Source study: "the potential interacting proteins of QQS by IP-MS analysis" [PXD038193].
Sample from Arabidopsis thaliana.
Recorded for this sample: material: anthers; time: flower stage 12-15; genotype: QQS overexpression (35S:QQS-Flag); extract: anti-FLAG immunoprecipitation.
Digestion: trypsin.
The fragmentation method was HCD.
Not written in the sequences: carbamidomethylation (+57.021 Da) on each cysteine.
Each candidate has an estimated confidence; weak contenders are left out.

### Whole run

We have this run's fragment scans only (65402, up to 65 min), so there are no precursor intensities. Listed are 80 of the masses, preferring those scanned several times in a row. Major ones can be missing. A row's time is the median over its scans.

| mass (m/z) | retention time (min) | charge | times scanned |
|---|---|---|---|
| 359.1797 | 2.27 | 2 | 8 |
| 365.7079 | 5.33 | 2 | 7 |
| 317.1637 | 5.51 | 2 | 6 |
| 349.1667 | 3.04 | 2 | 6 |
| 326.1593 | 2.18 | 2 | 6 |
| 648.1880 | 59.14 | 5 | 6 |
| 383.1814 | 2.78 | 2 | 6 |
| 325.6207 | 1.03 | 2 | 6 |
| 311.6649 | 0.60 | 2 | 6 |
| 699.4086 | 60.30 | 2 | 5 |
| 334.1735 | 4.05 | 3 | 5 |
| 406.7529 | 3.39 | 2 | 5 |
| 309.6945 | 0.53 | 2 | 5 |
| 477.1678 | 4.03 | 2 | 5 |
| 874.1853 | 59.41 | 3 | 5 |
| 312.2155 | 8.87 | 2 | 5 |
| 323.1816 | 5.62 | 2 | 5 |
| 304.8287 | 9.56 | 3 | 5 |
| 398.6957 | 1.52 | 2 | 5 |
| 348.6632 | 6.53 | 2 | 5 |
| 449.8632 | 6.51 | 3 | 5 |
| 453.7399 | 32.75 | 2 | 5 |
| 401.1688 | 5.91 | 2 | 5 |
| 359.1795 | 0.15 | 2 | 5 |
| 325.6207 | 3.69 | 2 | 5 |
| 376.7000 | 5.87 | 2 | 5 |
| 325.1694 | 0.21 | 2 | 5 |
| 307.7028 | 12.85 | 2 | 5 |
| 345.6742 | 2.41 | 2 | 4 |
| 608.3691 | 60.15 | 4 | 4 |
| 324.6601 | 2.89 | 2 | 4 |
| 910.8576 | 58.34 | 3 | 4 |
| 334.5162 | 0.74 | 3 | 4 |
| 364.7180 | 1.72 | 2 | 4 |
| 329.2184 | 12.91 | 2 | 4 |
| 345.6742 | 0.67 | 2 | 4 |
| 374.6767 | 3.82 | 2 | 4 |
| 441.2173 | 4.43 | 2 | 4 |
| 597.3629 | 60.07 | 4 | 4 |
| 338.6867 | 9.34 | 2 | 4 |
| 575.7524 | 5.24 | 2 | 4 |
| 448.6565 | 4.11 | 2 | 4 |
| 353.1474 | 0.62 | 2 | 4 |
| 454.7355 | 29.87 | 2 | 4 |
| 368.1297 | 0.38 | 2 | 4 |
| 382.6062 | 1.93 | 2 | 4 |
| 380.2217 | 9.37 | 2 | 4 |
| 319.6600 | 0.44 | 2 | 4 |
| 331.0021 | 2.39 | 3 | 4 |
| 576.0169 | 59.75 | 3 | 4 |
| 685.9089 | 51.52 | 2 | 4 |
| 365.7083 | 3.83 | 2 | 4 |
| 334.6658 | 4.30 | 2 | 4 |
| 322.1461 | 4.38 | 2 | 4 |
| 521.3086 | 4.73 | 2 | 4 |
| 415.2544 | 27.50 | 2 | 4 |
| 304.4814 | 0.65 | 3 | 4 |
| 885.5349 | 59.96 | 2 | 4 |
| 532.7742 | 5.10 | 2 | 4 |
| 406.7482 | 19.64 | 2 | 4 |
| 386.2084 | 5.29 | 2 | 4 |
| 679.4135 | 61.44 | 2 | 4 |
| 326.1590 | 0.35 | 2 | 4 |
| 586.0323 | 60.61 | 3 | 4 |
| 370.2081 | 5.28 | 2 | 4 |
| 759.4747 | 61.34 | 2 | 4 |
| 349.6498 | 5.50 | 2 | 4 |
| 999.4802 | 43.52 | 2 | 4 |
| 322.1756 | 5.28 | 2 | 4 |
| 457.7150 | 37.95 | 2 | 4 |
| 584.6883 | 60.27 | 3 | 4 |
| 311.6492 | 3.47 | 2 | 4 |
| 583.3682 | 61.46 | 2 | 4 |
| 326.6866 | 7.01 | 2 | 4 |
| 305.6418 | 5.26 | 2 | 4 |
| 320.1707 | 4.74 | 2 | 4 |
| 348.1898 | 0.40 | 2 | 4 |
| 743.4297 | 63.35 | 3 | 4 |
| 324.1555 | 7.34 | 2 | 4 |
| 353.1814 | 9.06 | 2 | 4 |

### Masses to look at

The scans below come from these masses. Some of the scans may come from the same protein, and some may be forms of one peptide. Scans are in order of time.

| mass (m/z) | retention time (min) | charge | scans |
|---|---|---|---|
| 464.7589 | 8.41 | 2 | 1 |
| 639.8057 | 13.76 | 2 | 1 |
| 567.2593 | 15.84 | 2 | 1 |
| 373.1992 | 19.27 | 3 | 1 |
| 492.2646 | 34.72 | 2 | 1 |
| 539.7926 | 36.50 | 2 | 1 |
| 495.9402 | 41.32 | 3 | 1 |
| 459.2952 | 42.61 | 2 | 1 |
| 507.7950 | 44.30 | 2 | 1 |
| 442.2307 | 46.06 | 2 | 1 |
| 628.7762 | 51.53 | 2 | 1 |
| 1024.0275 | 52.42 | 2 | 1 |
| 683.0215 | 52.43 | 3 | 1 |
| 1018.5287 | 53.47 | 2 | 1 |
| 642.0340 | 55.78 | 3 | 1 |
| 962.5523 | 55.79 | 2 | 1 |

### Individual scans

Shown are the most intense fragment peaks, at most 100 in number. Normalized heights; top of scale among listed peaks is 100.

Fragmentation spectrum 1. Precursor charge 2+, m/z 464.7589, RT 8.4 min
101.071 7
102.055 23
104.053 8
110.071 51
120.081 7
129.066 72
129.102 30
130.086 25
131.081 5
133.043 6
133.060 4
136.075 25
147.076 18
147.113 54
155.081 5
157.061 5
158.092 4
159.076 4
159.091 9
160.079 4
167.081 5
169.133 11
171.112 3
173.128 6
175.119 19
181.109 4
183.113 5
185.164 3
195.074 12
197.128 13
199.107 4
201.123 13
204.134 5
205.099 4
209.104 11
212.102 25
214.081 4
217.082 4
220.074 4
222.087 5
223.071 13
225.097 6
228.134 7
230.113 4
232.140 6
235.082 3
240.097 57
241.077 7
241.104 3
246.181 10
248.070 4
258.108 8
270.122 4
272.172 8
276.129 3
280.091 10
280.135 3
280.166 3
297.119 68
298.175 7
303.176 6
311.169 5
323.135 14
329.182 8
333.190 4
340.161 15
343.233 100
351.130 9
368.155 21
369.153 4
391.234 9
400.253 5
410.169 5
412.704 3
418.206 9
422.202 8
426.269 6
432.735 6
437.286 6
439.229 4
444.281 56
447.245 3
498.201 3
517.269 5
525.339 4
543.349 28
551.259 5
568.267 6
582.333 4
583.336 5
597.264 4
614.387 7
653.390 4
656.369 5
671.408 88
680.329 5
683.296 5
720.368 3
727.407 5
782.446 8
Rank 1: EQGAVTPVK
Assignment confidence: 90%
Close rivals: QEGAVTPVK, probability 10%
More than one peptide fits the precursor and some of the fragments.
Source protein: Probable cysteine protease RD19C (RD19C, Q9SUL1)
Peaks accounted for under the best match: 147.113 -> y1; 246.181 -> y2; 343.233 -> y3; 444.281 -> y4; 543.349 -> y5; 614.387 -> y6; 671.408 -> y7; 258.108 -> b2; 129.102 -> y1-H2O; 130.086 -> y1-NH3; 426.269 -> y4-H2O; 525.339 -> y5-H2O; 782.446 -> y8-NH3; 391.234 -> y8-H2O²⁺; 240.097 -> b2-H2O; 297.119 -> b3-H2O; 368.155 -> b4-H2O; 568.267 -> b6-H2O; 102.055 -> a1; 230.113 -> a2; 129.066 -> int. GA; 169.133 -> int. PV-CO; 171.112 -> int. AV; 173.128 -> int. VT-CO; 183.113 -> int. VT-H2O; 197.128 -> int. PV; 199.107 -> int. TP; 201.123 -> int. VT; 228.134 -> int. GAV; 280.166 -> int. VTP-H2O; 298.175 -> int. VTP; 329.182 -> int. GAVT; 101.071 -> Q immonium; 241.104 -> b2-H2O M+1

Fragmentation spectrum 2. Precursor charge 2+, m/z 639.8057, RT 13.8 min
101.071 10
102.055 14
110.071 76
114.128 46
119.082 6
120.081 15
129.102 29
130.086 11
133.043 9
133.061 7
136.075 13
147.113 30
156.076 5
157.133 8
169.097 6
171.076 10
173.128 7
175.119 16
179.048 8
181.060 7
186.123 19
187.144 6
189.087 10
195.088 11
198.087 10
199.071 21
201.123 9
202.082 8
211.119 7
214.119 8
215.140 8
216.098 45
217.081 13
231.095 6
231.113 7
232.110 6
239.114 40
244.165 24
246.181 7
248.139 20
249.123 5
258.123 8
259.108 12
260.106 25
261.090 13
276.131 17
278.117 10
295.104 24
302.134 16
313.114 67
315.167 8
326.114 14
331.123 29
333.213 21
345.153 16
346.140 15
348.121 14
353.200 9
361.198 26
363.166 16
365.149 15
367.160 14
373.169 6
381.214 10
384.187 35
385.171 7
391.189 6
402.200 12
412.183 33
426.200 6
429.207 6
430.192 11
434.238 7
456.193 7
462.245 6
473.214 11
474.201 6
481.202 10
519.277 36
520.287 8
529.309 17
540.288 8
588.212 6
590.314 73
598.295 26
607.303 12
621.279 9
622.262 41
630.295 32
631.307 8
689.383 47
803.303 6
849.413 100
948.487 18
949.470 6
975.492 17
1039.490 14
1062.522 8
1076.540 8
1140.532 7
Rank 1: ESNVCVAGESVK
Assignment confidence: 99%
Close rivals: none close
Source protein: Tetratricopeptide repeat (TPR)-like superfamily protein (TRAPPC8, F4KCR0)
Peaks accounted for: 147.113 -> y1; 246.181 -> y2; 333.213 -> y3; 519.277 -> y5; 590.314 -> y6; 689.383 -> y7; 849.413 -> y8; 948.487 -> y9; 1062.522 -> y10; 217.081 -> b2; 331.123 -> b3; 430.192 -> b4; 129.102 -> y1-H2O; 130.086 -> y1-NH3; 199.071 -> b2-H2O; 313.114 -> b3-H2O; 412.183 -> b4-H2O; 102.055 -> a1; 189.087 -> a2; 402.200 -> a4; 373.169 -> int. GESV; 473.214 -> int. NVCV; 133.043 -> C(cam) immonium

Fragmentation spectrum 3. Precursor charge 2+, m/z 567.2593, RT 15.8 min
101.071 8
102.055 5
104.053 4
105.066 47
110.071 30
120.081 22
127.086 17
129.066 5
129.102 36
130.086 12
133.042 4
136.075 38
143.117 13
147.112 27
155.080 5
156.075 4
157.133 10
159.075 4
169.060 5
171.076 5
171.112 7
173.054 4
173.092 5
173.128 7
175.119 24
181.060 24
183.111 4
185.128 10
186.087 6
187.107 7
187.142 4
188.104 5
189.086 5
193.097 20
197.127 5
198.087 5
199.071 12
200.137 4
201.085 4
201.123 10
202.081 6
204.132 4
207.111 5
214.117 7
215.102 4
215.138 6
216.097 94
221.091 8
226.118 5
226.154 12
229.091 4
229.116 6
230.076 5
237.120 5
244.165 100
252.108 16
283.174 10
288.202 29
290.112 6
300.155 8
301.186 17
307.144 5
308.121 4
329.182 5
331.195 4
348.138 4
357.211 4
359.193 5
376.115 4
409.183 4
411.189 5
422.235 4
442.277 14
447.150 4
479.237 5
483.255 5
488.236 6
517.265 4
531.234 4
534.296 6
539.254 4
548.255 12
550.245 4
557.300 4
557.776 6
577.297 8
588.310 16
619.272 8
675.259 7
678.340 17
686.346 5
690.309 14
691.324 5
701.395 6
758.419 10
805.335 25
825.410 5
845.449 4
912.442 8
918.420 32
Rank 1: SQLDAMEDPK
Assignment confidence: 99%
Close rivals: none close
Source protein: hypothetical protein (At1g03030, A0A654EBB4)
Peaks accounted for: 147.112 -> y1; 244.165 -> y2; 359.193 -> y3; 488.236 -> y4; 619.272 -> y5; 690.309 -> y6; 805.335 -> y7; 918.420 -> y8; 216.097 -> b2; 329.182 -> b3; 129.102 -> y1-H2O; 130.086 -> y1-NH3; 226.154 -> y2-H2O; 198.087 -> b2-H2O; 199.071 -> b2-NH3; 188.104 -> a2; 301.186 -> a3; 300.155 -> int. LDA; 376.115 -> int. MED; 447.150 -> int. DAME; 101.071 -> Q immonium; 102.055 -> E immonium; 104.053 -> M immonium

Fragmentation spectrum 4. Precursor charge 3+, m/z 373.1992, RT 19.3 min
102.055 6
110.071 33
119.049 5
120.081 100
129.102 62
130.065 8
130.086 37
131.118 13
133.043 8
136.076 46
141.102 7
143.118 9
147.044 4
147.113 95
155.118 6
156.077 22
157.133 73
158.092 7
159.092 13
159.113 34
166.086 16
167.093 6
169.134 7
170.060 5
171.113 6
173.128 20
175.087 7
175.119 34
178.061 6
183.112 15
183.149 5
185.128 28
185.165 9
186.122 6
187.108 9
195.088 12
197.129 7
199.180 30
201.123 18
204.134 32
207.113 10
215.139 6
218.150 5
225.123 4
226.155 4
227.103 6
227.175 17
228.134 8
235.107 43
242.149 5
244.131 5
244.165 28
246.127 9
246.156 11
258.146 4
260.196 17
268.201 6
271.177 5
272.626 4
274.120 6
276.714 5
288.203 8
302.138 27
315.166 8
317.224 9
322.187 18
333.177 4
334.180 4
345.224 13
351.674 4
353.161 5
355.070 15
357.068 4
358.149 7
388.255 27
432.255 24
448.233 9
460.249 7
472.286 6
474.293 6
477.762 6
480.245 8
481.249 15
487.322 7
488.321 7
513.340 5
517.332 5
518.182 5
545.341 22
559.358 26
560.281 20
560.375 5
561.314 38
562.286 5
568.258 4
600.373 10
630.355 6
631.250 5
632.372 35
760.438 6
Rank 1: YGHCLVAGLK
Assignment confidence: 99%
Close rivals: none close
Source protein: Large ribosomal subunit protein eL27x (RPL27C, P51419) (or a close relative)
Peaks accounted for: 147.113 -> y1; 260.196 -> y2; 159.113 -> y3²⁺; 388.255 -> y4; 487.322 -> y5; 244.165 -> y5²⁺; 760.438 -> y7; 477.762 -> y9²⁺; 358.149 -> b3; 518.182 -> b4; 129.102 -> y1-H2O; 130.086 -> y1-NH3; 228.134 -> int. VAG; 242.149 -> int. AGL; 110.071 -> H immonium; 133.043 -> C(cam) immonium; 136.076 -> Y immonium

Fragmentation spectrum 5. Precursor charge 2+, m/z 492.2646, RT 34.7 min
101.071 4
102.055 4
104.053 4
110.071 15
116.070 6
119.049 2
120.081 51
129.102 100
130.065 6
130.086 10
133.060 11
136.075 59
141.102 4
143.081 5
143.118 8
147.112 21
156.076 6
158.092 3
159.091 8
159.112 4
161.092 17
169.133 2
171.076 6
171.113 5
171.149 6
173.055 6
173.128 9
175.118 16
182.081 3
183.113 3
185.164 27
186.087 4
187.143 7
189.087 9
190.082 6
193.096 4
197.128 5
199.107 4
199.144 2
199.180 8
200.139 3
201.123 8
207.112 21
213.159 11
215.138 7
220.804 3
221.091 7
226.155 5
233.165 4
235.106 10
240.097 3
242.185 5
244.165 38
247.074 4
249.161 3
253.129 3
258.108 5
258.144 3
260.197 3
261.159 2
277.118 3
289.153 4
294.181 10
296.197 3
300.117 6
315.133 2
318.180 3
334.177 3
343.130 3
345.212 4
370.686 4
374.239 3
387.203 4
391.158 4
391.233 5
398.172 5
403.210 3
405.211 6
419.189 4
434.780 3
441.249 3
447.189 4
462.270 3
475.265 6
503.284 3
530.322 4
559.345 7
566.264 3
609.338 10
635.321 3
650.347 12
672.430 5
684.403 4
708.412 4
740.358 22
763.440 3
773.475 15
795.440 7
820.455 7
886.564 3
Rank 1: TSSVFAFPK
Assignment confidence: 99%
Close rivals: none close
Source protein: Tetratricopeptide repeat (TPR)-like superfamily protein (TRAPPC8, F4KCR0)
Peaks accounted for: 147.112 -> y1; 244.165 -> y2; 391.233 -> y3; 462.270 -> y4; 609.338 -> y5; 708.412 -> y6; 795.440 -> y7; 189.087 -> b2; 740.358 -> b7; 129.102 -> y1-H2O; 130.086 -> y1-NH3; 226.155 -> y2-H2O; 171.076 -> b2-H2O; 258.108 -> b3-H2O; 161.092 -> a2; 318.180 -> int. VFA; 334.177 -> int. SVF; 405.211 -> int. SVFA; 120.081 -> F immonium

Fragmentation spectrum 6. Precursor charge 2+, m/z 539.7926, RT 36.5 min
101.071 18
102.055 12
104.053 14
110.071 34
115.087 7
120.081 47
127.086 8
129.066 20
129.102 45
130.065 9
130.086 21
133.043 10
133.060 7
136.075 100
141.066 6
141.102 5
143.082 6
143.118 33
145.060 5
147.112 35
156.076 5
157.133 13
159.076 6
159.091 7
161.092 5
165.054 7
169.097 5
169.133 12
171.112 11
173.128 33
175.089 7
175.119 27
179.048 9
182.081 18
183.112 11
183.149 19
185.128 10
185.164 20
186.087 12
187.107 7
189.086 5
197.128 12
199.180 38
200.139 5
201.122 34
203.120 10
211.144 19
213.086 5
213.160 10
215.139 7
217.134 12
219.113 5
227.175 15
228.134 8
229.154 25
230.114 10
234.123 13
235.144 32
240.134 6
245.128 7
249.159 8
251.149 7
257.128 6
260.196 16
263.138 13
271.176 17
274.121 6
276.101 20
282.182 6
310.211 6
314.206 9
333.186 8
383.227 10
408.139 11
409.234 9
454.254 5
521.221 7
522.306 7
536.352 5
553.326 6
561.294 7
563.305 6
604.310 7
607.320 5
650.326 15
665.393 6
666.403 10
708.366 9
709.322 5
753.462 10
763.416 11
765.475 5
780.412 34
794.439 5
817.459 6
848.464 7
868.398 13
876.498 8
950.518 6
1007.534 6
Rank 1: AGGIDEYLLK
Assignment confidence: 99%
Close rivals: none close
Source protein: Large ribosomal subunit protein bL28m (AT9943_LOCUS17218, A0A7G2F7A4)
Peaks accounted for: 147.112 -> y1; 260.196 -> y2; 780.412 -> y6; 950.518 -> y8; 1007.534 -> y9; 129.066 -> b2; 186.087 -> b3; 129.102 -> y1-H2O; 130.086 -> y1-NH3; 101.071 -> a2; 228.134 -> int. GGI; 408.139 -> int. DEY; 521.221 -> int. IDEY; 102.055 -> E immonium; 136.075 -> Y immonium
Another precursor seems to contribute: VLCFLDTGR/2 at m/z 540.78, with 175.119 -> y1; 213.160 -> b2; 333.186 -> y3; 561.294 -> y5; 708.366 -> y6; 868.398 -> y7

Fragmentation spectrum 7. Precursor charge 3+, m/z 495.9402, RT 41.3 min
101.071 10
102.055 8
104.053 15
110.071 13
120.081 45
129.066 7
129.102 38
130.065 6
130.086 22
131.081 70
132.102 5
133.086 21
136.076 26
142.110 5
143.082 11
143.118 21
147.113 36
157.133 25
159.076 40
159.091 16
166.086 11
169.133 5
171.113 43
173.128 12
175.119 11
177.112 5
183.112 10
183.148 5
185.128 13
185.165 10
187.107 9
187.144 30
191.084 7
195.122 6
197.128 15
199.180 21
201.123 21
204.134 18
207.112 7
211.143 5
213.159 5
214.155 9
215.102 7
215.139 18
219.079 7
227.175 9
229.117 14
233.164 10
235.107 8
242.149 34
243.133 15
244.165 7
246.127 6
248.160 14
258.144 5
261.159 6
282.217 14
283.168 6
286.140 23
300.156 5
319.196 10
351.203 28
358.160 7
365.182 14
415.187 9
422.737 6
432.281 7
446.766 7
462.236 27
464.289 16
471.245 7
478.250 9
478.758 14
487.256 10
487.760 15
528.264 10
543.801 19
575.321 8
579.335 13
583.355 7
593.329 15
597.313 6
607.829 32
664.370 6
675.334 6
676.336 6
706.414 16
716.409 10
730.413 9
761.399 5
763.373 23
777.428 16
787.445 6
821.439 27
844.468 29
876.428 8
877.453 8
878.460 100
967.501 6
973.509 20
Rank 1: SAIGALEGAHFLATK
Assignment confidence: 99%
Close rivals: none close
Source protein: Probable cysteine protease RD19C (RD19C, Q9SUL1)
Peaks accounted for: 147.113 -> y1; 248.160 -> y2; 319.196 -> y3; 432.281 -> y4; 716.409 -> y6; 787.445 -> y7; 844.468 -> y8; 422.737 -> y8²⁺; 973.509 -> y9; 487.256 -> y9²⁺; 543.801 -> y10²⁺; 607.829 -> y12²⁺; 664.370 -> y13²⁺; 159.076 -> b2; 129.102 -> y1-H2O; 130.086 -> y1-NH3; 478.250 -> y9-H2O²⁺; 131.081 -> a2; 244.165 -> a3; 242.149 -> int. AIG; 300.156 -> int. LEG; 102.055 -> E immonium; 110.071 -> H immonium; 120.081 -> F immonium

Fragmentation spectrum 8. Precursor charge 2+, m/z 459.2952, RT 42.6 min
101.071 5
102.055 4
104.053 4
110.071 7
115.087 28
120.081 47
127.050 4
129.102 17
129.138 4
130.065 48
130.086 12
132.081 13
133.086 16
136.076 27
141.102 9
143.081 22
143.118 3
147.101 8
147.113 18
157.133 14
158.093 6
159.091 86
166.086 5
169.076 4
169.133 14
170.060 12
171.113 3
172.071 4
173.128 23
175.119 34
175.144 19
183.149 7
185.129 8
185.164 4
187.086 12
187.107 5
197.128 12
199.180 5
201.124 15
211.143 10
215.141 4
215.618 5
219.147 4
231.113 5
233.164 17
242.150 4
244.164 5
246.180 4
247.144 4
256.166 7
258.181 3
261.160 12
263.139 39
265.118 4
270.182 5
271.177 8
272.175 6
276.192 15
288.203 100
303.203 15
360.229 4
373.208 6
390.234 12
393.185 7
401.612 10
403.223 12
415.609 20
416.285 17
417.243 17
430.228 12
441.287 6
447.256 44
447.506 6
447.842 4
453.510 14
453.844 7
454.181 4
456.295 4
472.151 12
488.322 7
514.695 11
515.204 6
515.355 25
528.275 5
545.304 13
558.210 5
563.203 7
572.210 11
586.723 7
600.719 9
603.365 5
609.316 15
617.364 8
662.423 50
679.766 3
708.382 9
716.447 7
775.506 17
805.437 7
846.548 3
Rank 1: AAIFVLGVK
Assignment confidence: 99%
Close rivals: none close
Source protein: IAA-amino acid hydrolase ILR1 (ILR1, P54968)
Peaks accounted for: 147.113 -> y1; 246.180 -> y2; 303.203 -> y3; 416.285 -> y4; 515.355 -> y5; 258.181 -> y5²⁺; 662.423 -> y6; 775.506 -> y7; 846.548 -> y8; 143.081 -> b2; 256.166 -> b3; 129.102 -> y1-H2O; 130.086 -> y1-NH3; 115.087 -> a2; 270.182 -> int. VLG; 360.229 -> int. IFV; 120.081 -> F immonium

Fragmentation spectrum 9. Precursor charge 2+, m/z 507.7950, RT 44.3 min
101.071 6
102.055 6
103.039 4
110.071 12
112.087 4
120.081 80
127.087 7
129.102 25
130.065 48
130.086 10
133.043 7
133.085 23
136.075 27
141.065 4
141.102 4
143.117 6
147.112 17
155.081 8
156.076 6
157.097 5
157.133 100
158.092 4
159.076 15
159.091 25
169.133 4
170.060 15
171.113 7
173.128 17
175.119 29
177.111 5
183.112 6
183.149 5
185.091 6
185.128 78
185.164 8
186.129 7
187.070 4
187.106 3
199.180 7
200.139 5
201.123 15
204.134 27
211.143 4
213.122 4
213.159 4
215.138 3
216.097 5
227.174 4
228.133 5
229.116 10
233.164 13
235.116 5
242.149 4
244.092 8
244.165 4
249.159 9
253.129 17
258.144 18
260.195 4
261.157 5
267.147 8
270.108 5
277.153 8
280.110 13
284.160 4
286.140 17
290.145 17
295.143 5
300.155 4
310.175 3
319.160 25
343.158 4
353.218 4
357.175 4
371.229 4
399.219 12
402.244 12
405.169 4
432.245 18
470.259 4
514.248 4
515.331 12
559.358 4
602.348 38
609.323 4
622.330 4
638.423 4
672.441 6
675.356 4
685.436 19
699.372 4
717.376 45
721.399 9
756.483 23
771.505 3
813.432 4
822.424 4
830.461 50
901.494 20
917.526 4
Rank 1: LALDGLLDGK
Assignment confidence: 99%
Close rivals: none close
Source protein: 1-deoxy-D-xylulose-5-phosphate synthase, chloroplastic (DXS, Q38854)
Peaks accounted for: 147.112 -> y1; 204.134 -> y2; 319.160 -> y3; 432.245 -> y4; 602.348 -> y6; 717.376 -> y7; 830.461 -> y8; 901.494 -> y9; 185.128 -> b2; 470.259 -> b5; 129.102 -> y1-H2O; 130.086 -> y1-NH3; 187.106 -> y2-NH3; 699.372 -> y7-H2O; 813.432 -> y8-NH3; 157.133 -> a2; 286.140 -> int. LDG; 300.155 -> int. ALD; 357.175 -> int. ALDG; 186.129 -> b2 M+1

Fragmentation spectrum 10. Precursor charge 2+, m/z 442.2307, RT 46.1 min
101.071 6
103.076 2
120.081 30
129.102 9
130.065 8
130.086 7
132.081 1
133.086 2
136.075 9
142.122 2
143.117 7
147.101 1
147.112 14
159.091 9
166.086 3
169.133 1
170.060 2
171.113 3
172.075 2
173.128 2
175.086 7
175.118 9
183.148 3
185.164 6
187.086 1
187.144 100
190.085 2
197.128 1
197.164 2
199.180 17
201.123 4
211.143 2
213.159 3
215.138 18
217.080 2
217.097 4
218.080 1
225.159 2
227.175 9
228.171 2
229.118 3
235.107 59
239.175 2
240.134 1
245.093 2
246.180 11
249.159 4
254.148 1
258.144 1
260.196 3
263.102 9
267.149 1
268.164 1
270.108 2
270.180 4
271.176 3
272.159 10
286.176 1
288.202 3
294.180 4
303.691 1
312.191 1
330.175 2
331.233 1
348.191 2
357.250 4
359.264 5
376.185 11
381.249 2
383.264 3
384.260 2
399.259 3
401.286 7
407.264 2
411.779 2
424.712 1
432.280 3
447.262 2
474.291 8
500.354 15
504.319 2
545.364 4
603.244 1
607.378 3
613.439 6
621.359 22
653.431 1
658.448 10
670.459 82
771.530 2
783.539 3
Rank 1: DFFDIVK
Assignment confidence: 99%
Close rivals: none close
Source protein: Tetratricopeptide repeat (TPR)-like superfamily protein (TRAPPC8, F4KCR0)
Peaks accounted for: 147.112 -> y1; 246.180 -> y2; 359.264 -> y3; 474.291 -> y4; 621.359 -> y5; 263.102 -> b2; 129.102 -> y1-H2O; 130.086 -> y1-NH3; 228.171 -> y2-H2O; 245.093 -> b2-H2O; 235.107 -> a2; 376.185 -> int. FDI; 120.081 -> F immonium
Another precursor seems to contribute: TLGLVLLR/2 at m/z 442.80, with 175.118 -> y1; 215.138 -> b2; 272.159 -> b3; 288.202 -> y2; 401.286 -> y3; 500.354 -> y4; 613.439 -> y5; 670.459 -> y6; 783.539 -> y7

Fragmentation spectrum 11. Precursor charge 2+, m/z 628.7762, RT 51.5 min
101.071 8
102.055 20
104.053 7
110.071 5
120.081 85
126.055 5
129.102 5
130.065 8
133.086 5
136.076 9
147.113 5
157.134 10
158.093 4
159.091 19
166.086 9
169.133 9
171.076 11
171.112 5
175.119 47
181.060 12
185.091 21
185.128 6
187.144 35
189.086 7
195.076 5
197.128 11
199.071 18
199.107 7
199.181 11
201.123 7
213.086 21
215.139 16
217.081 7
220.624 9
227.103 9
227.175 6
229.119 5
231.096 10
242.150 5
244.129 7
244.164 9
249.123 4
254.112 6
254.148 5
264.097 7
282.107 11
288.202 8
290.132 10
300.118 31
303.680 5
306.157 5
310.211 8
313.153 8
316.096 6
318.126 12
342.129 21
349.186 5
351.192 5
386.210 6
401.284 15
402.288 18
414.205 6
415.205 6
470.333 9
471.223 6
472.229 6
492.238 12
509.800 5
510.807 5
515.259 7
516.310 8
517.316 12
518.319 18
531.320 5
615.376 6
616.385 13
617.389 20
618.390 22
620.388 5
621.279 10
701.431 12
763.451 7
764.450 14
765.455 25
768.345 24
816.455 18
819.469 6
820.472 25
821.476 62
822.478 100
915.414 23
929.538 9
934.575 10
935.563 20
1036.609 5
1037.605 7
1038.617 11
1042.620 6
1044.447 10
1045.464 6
Rank 1: DPEFFEWMR
Assignment confidence: 99%
Close rivals: none close
Source protein: IAA-amino acid hydrolase ILR1 (ILR1, P54968)
Peaks accounted for: 175.119 -> y1; 306.157 -> y2; 492.238 -> y3; 621.279 -> y4; 768.345 -> y5; 915.414 -> y6; 1044.447 -> y7; 213.086 -> b2; 342.129 -> b3; 158.093 -> y1-NH3; 195.076 -> b2-H2O; 185.091 -> a2; 102.055 -> E immonium; 104.053 -> M immonium; 120.081 -> F immonium; 159.091 -> W immonium

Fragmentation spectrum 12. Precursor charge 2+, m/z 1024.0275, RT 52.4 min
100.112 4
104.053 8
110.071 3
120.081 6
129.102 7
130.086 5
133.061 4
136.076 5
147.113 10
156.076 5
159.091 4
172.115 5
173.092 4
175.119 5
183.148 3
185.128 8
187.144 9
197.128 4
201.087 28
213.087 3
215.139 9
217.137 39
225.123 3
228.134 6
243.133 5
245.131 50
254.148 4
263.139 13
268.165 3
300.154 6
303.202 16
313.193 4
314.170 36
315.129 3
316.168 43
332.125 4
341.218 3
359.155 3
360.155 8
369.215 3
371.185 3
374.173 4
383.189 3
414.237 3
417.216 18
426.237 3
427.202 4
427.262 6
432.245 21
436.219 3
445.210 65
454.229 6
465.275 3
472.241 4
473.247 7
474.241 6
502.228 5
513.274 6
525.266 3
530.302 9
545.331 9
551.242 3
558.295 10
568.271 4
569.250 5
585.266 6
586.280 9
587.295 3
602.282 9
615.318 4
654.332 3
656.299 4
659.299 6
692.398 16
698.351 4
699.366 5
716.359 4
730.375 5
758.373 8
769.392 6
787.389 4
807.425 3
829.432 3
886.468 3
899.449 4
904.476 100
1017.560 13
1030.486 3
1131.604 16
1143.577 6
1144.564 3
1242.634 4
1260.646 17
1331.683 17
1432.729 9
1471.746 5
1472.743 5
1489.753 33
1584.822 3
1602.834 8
Rank 1: MLAEIGTAENIPDFIEGVK
Assignment confidence: 99%
Close rivals: none close
Source protein: Citrate synthase 2, peroxisomal (CSY2, Q9LXS6)
Peaks accounted for: 147.113 -> y1; 303.202 -> y3; 432.245 -> y4; 545.331 -> y5; 692.398 -> y6; 807.425 -> y7; 904.476 -> y8; 1017.560 -> y9; 1131.604 -> y10; 1260.646 -> y11; 1331.683 -> y12; 1432.729 -> y13; 1489.753 -> y14; 1602.834 -> y15; 245.131 -> b2; 316.168 -> b3; 445.210 -> b4; 558.295 -> b5; 615.318 -> b6; 716.359 -> b7; 1030.486 -> b10; 1143.577 -> b11; 129.102 -> y1-H2O; 130.086 -> y1-NH3; 414.237 -> y4-H2O; 886.468 -> y8-H2O; 1242.634 -> y11-H2O; 1471.746 -> y14-H2O; 1584.822 -> y15-H2O; 427.202 -> b4-H2O; 698.351 -> b7-H2O; 769.392 -> b8-H2O; 217.137 -> a2; 417.216 -> a4; 530.302 -> a5; 173.092 -> int. TA; 185.128 -> int. LA; 201.087 -> int. AE; 213.087 -> int. PD; 215.139 -> int. EI-CO; 225.123 -> int. EI-H2O; 228.134 -> int. NI; 243.133 -> int. EI; 300.154 -> int. EIG; 314.170 -> int. LAE; 315.129 -> int. AEN; 359.155 -> int. GTAE; 360.155 -> int. PDF; 454.229 -> int. ENIP; 602.282 -> int. PDFIE; 659.299 -> int. PDFIEG; 104.053 -> M immonium; 120.081 -> F immonium; 1472.743 -> y14-H2O M+1

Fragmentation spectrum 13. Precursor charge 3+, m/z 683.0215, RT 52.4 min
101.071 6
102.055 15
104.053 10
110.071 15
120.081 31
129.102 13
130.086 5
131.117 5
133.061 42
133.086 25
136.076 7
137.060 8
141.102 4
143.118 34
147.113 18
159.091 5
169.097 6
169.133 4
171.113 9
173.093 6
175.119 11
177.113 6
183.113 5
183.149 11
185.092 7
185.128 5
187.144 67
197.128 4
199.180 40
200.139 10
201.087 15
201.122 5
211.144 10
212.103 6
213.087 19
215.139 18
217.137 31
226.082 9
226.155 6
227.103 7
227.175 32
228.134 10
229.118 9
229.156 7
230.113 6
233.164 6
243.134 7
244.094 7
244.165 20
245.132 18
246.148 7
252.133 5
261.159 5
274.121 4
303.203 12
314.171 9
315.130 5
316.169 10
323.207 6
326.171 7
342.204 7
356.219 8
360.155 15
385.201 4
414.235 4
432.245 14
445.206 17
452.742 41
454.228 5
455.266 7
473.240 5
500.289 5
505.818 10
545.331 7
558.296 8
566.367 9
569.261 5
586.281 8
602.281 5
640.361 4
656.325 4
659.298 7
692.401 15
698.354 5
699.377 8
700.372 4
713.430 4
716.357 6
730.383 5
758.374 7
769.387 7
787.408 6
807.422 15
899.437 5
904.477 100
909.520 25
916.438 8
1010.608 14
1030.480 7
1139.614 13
Same neutral mass as scan 12, at another charge and at about the same time. Shared peaks include that scan's b10, y1, y3, y4, y5, y6, y7 and y8.
Rank 1: MLAEIGTAENIPDFIEGVK
Assignment confidence: 99%
Close rivals: none close
Source protein: Citrate synthase 2, peroxisomal (CSY2, Q9LXS6)
Peaks accounted for: 147.113 -> y1; 303.203 -> y3; 432.245 -> y4; 545.331 -> y5; 692.401 -> y6; 807.422 -> y7; 904.477 -> y8; 452.742 -> y8²⁺; 245.132 -> b2; 316.169 -> b3; 445.206 -> b4; 558.296 -> b5; 716.357 -> b7; 787.408 -> b8; 916.438 -> b9; 1030.480 -> b10; 129.102 -> y1-H2O; 130.086 -> y1-NH3; 229.156 -> y2-NH3; 414.235 -> y4-H2O; 698.354 -> b7-H2O; 769.387 -> b8-H2O; 217.137 -> a2; 212.103 -> int. GTA-H2O; 230.113 -> int. GTA; 314.171 -> int. LAE; 315.130 -> int. AEN; 326.171 -> int. IPD; 360.155 -> int. PDF; 454.228 -> int. ENIP; 473.240 -> int. IPDF; 602.281 -> int. PDFIE; 659.298 -> int. PDFIEG; 102.055 -> E immonium; 104.053 -> M immonium; 120.081 -> F immonium
Another precursor seems to contribute: LLETPIFTYLR/2 at m/z 683.39, with 175.119 -> y1; 227.175 -> b2; 356.219 -> b3; 699.377 -> y5; 909.520 -> y7; 1139.614 -> y9

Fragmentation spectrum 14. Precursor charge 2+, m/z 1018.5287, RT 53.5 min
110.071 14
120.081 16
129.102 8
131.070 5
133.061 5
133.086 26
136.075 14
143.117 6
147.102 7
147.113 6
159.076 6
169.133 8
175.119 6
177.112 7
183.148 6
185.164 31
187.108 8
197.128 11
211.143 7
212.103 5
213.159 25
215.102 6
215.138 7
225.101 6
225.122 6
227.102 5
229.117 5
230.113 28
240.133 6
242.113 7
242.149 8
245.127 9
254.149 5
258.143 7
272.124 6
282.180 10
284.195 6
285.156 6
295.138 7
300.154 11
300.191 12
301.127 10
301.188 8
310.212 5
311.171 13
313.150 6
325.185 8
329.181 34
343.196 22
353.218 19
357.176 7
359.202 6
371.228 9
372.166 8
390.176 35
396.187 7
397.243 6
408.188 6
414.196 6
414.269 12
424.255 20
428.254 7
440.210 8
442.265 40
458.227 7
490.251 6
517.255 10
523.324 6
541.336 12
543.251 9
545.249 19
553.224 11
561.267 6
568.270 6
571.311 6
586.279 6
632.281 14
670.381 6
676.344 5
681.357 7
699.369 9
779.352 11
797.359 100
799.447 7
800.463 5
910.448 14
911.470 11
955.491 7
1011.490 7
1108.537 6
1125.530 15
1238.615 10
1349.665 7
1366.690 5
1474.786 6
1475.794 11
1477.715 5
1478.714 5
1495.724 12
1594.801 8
Rank 1: LVSAAVEQLNTLPFYHSF
Assignment confidence: 99%
Close rivals: none close
Source protein: Gamma-aminobutyrate transaminase POP2, mitochondrial (POP2, Q94CE5)
Peaks accounted for: 390.176 -> y3; 797.359 -> y6; 910.448 -> y7; 1011.490 -> y8; 1125.530 -> y9; 1238.615 -> y10; 1366.690 -> y11; 1495.724 -> y12; 1594.801 -> y13; 213.159 -> b2; 300.191 -> b3; 371.228 -> b4; 442.265 -> b5; 541.336 -> b6; 670.381 -> b7; 372.166 -> y3-H2O; 779.352 -> y6-H2O; 1349.665 -> y11-NH3; 1477.715 -> y12-H2O; 282.180 -> b3-H2O; 353.218 -> b4-H2O; 424.255 -> b5-H2O; 523.324 -> b6-H2O; 185.164 -> a2; 414.269 -> a5; 159.076 -> int. SA; 183.148 -> int. LP-CO; 187.108 -> int. VS; 197.128 -> int. TL-H2O; 211.143 -> int. LP; 212.103 -> int. SAA-H2O; 215.138 -> int. TL; 229.117 -> int. VE; 230.113 -> int. SAA; 240.133 -> int. VSA-H2O; 242.149 -> int. QL; 245.127 -> int. PF; 258.143 -> int. VSA; 300.154 -> int. AVE; 301.127 -> int. YH; 311.171 -> int. LNT-H2O; 329.181 -> int. LNT; 357.176 -> int. VEQ; 408.188 -> int. PFY; 545.249 -> int. PFYH; 632.281 -> int. PFYHS; 110.071 -> H immonium; 120.081 -> F immonium; 136.075 -> Y immonium; 1478.714 -> y12-H2O M+1

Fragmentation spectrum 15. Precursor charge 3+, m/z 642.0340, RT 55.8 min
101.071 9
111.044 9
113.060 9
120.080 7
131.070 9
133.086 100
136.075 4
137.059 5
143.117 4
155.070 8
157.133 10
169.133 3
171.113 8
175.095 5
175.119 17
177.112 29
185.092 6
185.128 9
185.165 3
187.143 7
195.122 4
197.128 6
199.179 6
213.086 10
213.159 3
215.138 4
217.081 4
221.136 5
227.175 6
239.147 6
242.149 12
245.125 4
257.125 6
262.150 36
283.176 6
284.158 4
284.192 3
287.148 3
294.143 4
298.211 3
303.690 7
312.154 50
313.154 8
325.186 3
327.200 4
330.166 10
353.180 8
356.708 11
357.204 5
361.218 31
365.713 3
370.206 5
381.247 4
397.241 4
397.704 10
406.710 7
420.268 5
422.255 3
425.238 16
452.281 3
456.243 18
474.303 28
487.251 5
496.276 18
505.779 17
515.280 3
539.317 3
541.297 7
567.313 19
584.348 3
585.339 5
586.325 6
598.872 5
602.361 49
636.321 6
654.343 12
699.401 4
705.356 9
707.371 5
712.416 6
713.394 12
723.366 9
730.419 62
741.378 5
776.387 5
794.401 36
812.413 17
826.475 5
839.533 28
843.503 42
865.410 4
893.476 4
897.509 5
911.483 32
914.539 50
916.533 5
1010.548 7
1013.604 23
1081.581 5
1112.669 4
Rank 1: DPVLAASSAVVALQQIVSR
Assignment confidence: 99%
Close rivals: none close
Source protein: IAA-amino acid hydrolase ILR1 (ILR1, P54968)
Peaks accounted for: 175.119 -> y1; 262.150 -> y2; 361.218 -> y3; 474.303 -> y4; 602.361 -> y5; 730.419 -> y6; 365.713 -> y6²⁺; 843.503 -> y7; 422.255 -> y7²⁺; 914.539 -> y8; 1013.604 -> y9; 1112.669 -> y10; 213.086 -> b2; 312.154 -> b3; 425.238 -> b4; 496.276 -> b5; 567.313 -> b6; 654.343 -> b7; 741.378 -> b8; 812.413 -> b9; 911.483 -> b10; 1010.548 -> b11; 1081.581 -> b12; 245.125 -> y2-NH3; 584.348 -> y5-H2O; 585.339 -> y5-NH3; 713.394 -> y6-NH3; 356.708 -> y6-H2O²⁺; 826.475 -> y7-NH3; 897.509 -> y8-NH3; 294.143 -> b3-H2O; 723.366 -> b8-H2O; 794.401 -> b9-H2O; 893.476 -> b10-H2O; 185.092 -> a2; 284.158 -> a3; 397.241 -> a4; 539.317 -> a6; 143.117 -> int. AV-CO; 157.133 -> int. LA-CO; 169.133 -> int. PV-CO; 171.113 -> int. AV; 185.128 -> int. LA; 185.165 -> int. VL-CO; 197.128 -> int. PV; 213.159 -> int. VL; 242.149 -> int. LQ; 257.125 -> int. QQ; 370.206 -> int. LQQ; 381.247 -> int. PVLA; 101.071 -> Q immonium

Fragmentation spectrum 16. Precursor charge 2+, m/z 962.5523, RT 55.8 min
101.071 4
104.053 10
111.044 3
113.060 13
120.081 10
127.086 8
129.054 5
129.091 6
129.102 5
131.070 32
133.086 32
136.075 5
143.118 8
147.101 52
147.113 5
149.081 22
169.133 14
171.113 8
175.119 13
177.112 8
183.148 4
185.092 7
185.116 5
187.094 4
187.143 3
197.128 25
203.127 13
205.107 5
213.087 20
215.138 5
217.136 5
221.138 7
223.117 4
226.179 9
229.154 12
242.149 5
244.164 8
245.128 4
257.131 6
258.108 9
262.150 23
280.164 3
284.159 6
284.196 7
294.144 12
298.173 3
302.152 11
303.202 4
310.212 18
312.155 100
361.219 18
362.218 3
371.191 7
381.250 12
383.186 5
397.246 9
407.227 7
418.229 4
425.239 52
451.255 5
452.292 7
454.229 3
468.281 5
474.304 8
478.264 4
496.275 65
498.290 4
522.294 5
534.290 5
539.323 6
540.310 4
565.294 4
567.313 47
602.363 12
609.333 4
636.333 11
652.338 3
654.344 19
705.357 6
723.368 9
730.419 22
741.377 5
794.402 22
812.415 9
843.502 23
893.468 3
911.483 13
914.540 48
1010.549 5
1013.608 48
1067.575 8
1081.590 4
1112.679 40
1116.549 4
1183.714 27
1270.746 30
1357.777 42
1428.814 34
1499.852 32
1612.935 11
Same neutral mass as scan 15, in a different charge state and at about the same time. Shared peaks include that scan's y3, y4, y5, y6, y7, y8, y9 and y10.
Rank 1: DPVLAASSAVVALQQIVSR
Assignment confidence: 99%
Close rivals: none close
Source protein: IAA-amino acid hydrolase ILR1 (ILR1, P54968)
Peaks accounted for: 175.119 -> y1; 262.150 -> y2; 361.219 -> y3; 474.304 -> y4; 602.363 -> y5; 730.419 -> y6; 843.502 -> y7; 914.540 -> y8; 1013.608 -> y9; 1112.679 -> y10; 1183.714 -> y11; 1270.746 -> y12; 1357.777 -> y13; 1428.814 -> y14; 1499.852 -> y15; 1612.935 -> y16; 213.087 -> b2; 312.155 -> b3; 425.239 -> b4; 496.275 -> b5; 567.313 -> b6; 654.344 -> b7; 741.377 -> b8; 812.415 -> b9; 911.483 -> b10; 1010.549 -> b11; 1081.590 -> b12; 294.144 -> b3-H2O; 407.227 -> b4-H2O; 478.264 -> b5-H2O; 636.333 -> b7-H2O; 723.368 -> b8-H2O; 794.402 -> b9-H2O; 893.468 -> b10-H2O; 185.092 -> a2; 284.159 -> a3; 397.246 -> a4; 468.281 -> a5; 143.118 -> int. AV-CO; 169.133 -> int. PV-CO; 171.113 -> int. AV; 197.128 -> int. PV; 242.149 -> int. LQ; 284.196 -> int. VLA; 310.212 -> int. PVL; 381.250 -> int. PVLA; 101.071 -> Q immonium

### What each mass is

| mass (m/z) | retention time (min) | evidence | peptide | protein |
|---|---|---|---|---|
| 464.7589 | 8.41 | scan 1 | EQGAVTPVK | RD19C |
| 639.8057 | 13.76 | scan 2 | ESNVCVAGESVK | TRAPPC8 |
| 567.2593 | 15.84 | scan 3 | SQLDAMEDPK | hypothetical protein (A0A654EBB4) |
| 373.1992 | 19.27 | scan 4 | YGHCLVAGLK | RPL27C (or a close relative) |
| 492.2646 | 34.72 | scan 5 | TSSVFAFPK | TRAPPC8 |
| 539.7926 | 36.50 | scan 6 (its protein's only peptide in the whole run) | AGGIDEYLLK | Large ribosomal subunit protein bL28m (A0A7G2F7A4) (rests on one peptide) |
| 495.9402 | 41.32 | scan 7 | SAIGALEGAHFLATK | RD19C |
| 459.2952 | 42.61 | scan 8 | AAIFVLGVK | ILR1 |
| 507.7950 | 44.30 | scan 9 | LALDGLLDGK | DXS |
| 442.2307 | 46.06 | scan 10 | DFFDIVK | TRAPPC8 |
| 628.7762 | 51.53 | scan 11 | DPEFFEWMR | ILR1 |
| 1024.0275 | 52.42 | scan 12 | MLAEIGTAENIPDFIEGVK | CSY2 |
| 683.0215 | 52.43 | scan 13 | MLAEIGTAENIPDFIEGVK | CSY2 |
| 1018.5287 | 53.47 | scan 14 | LVSAAVEQLNTLPFYHSF | POP2 |
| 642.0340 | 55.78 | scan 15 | DPVLAASSAVVALQQIVSR | ILR1 |
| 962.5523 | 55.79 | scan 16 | DPVLAASSAVVALQQIVSR | ILR1 |

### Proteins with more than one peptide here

- Scans 1 and 7: 2 peptides of Probable cysteine protease RD19C (RD19C, Q9SUL1). These scans cover residues 148-156 and 168-182 of its 373 residues.
- Scans 2, 5 and 10: 3 peptides of Tetratricopeptide repeat (TPR)-like superfamily protein (TRAPPC8, F4KCR0). These scans cover residues 554-560, 636-647 and 869-877 of its 1272 residues.
- Scans 8, 11, 15 and 16: 3 peptides of IAA-amino acid hydrolase ILR1 (ILR1, P54968). These scans cover residues 45-53, 241-259 and 382-390 of its 442 residues.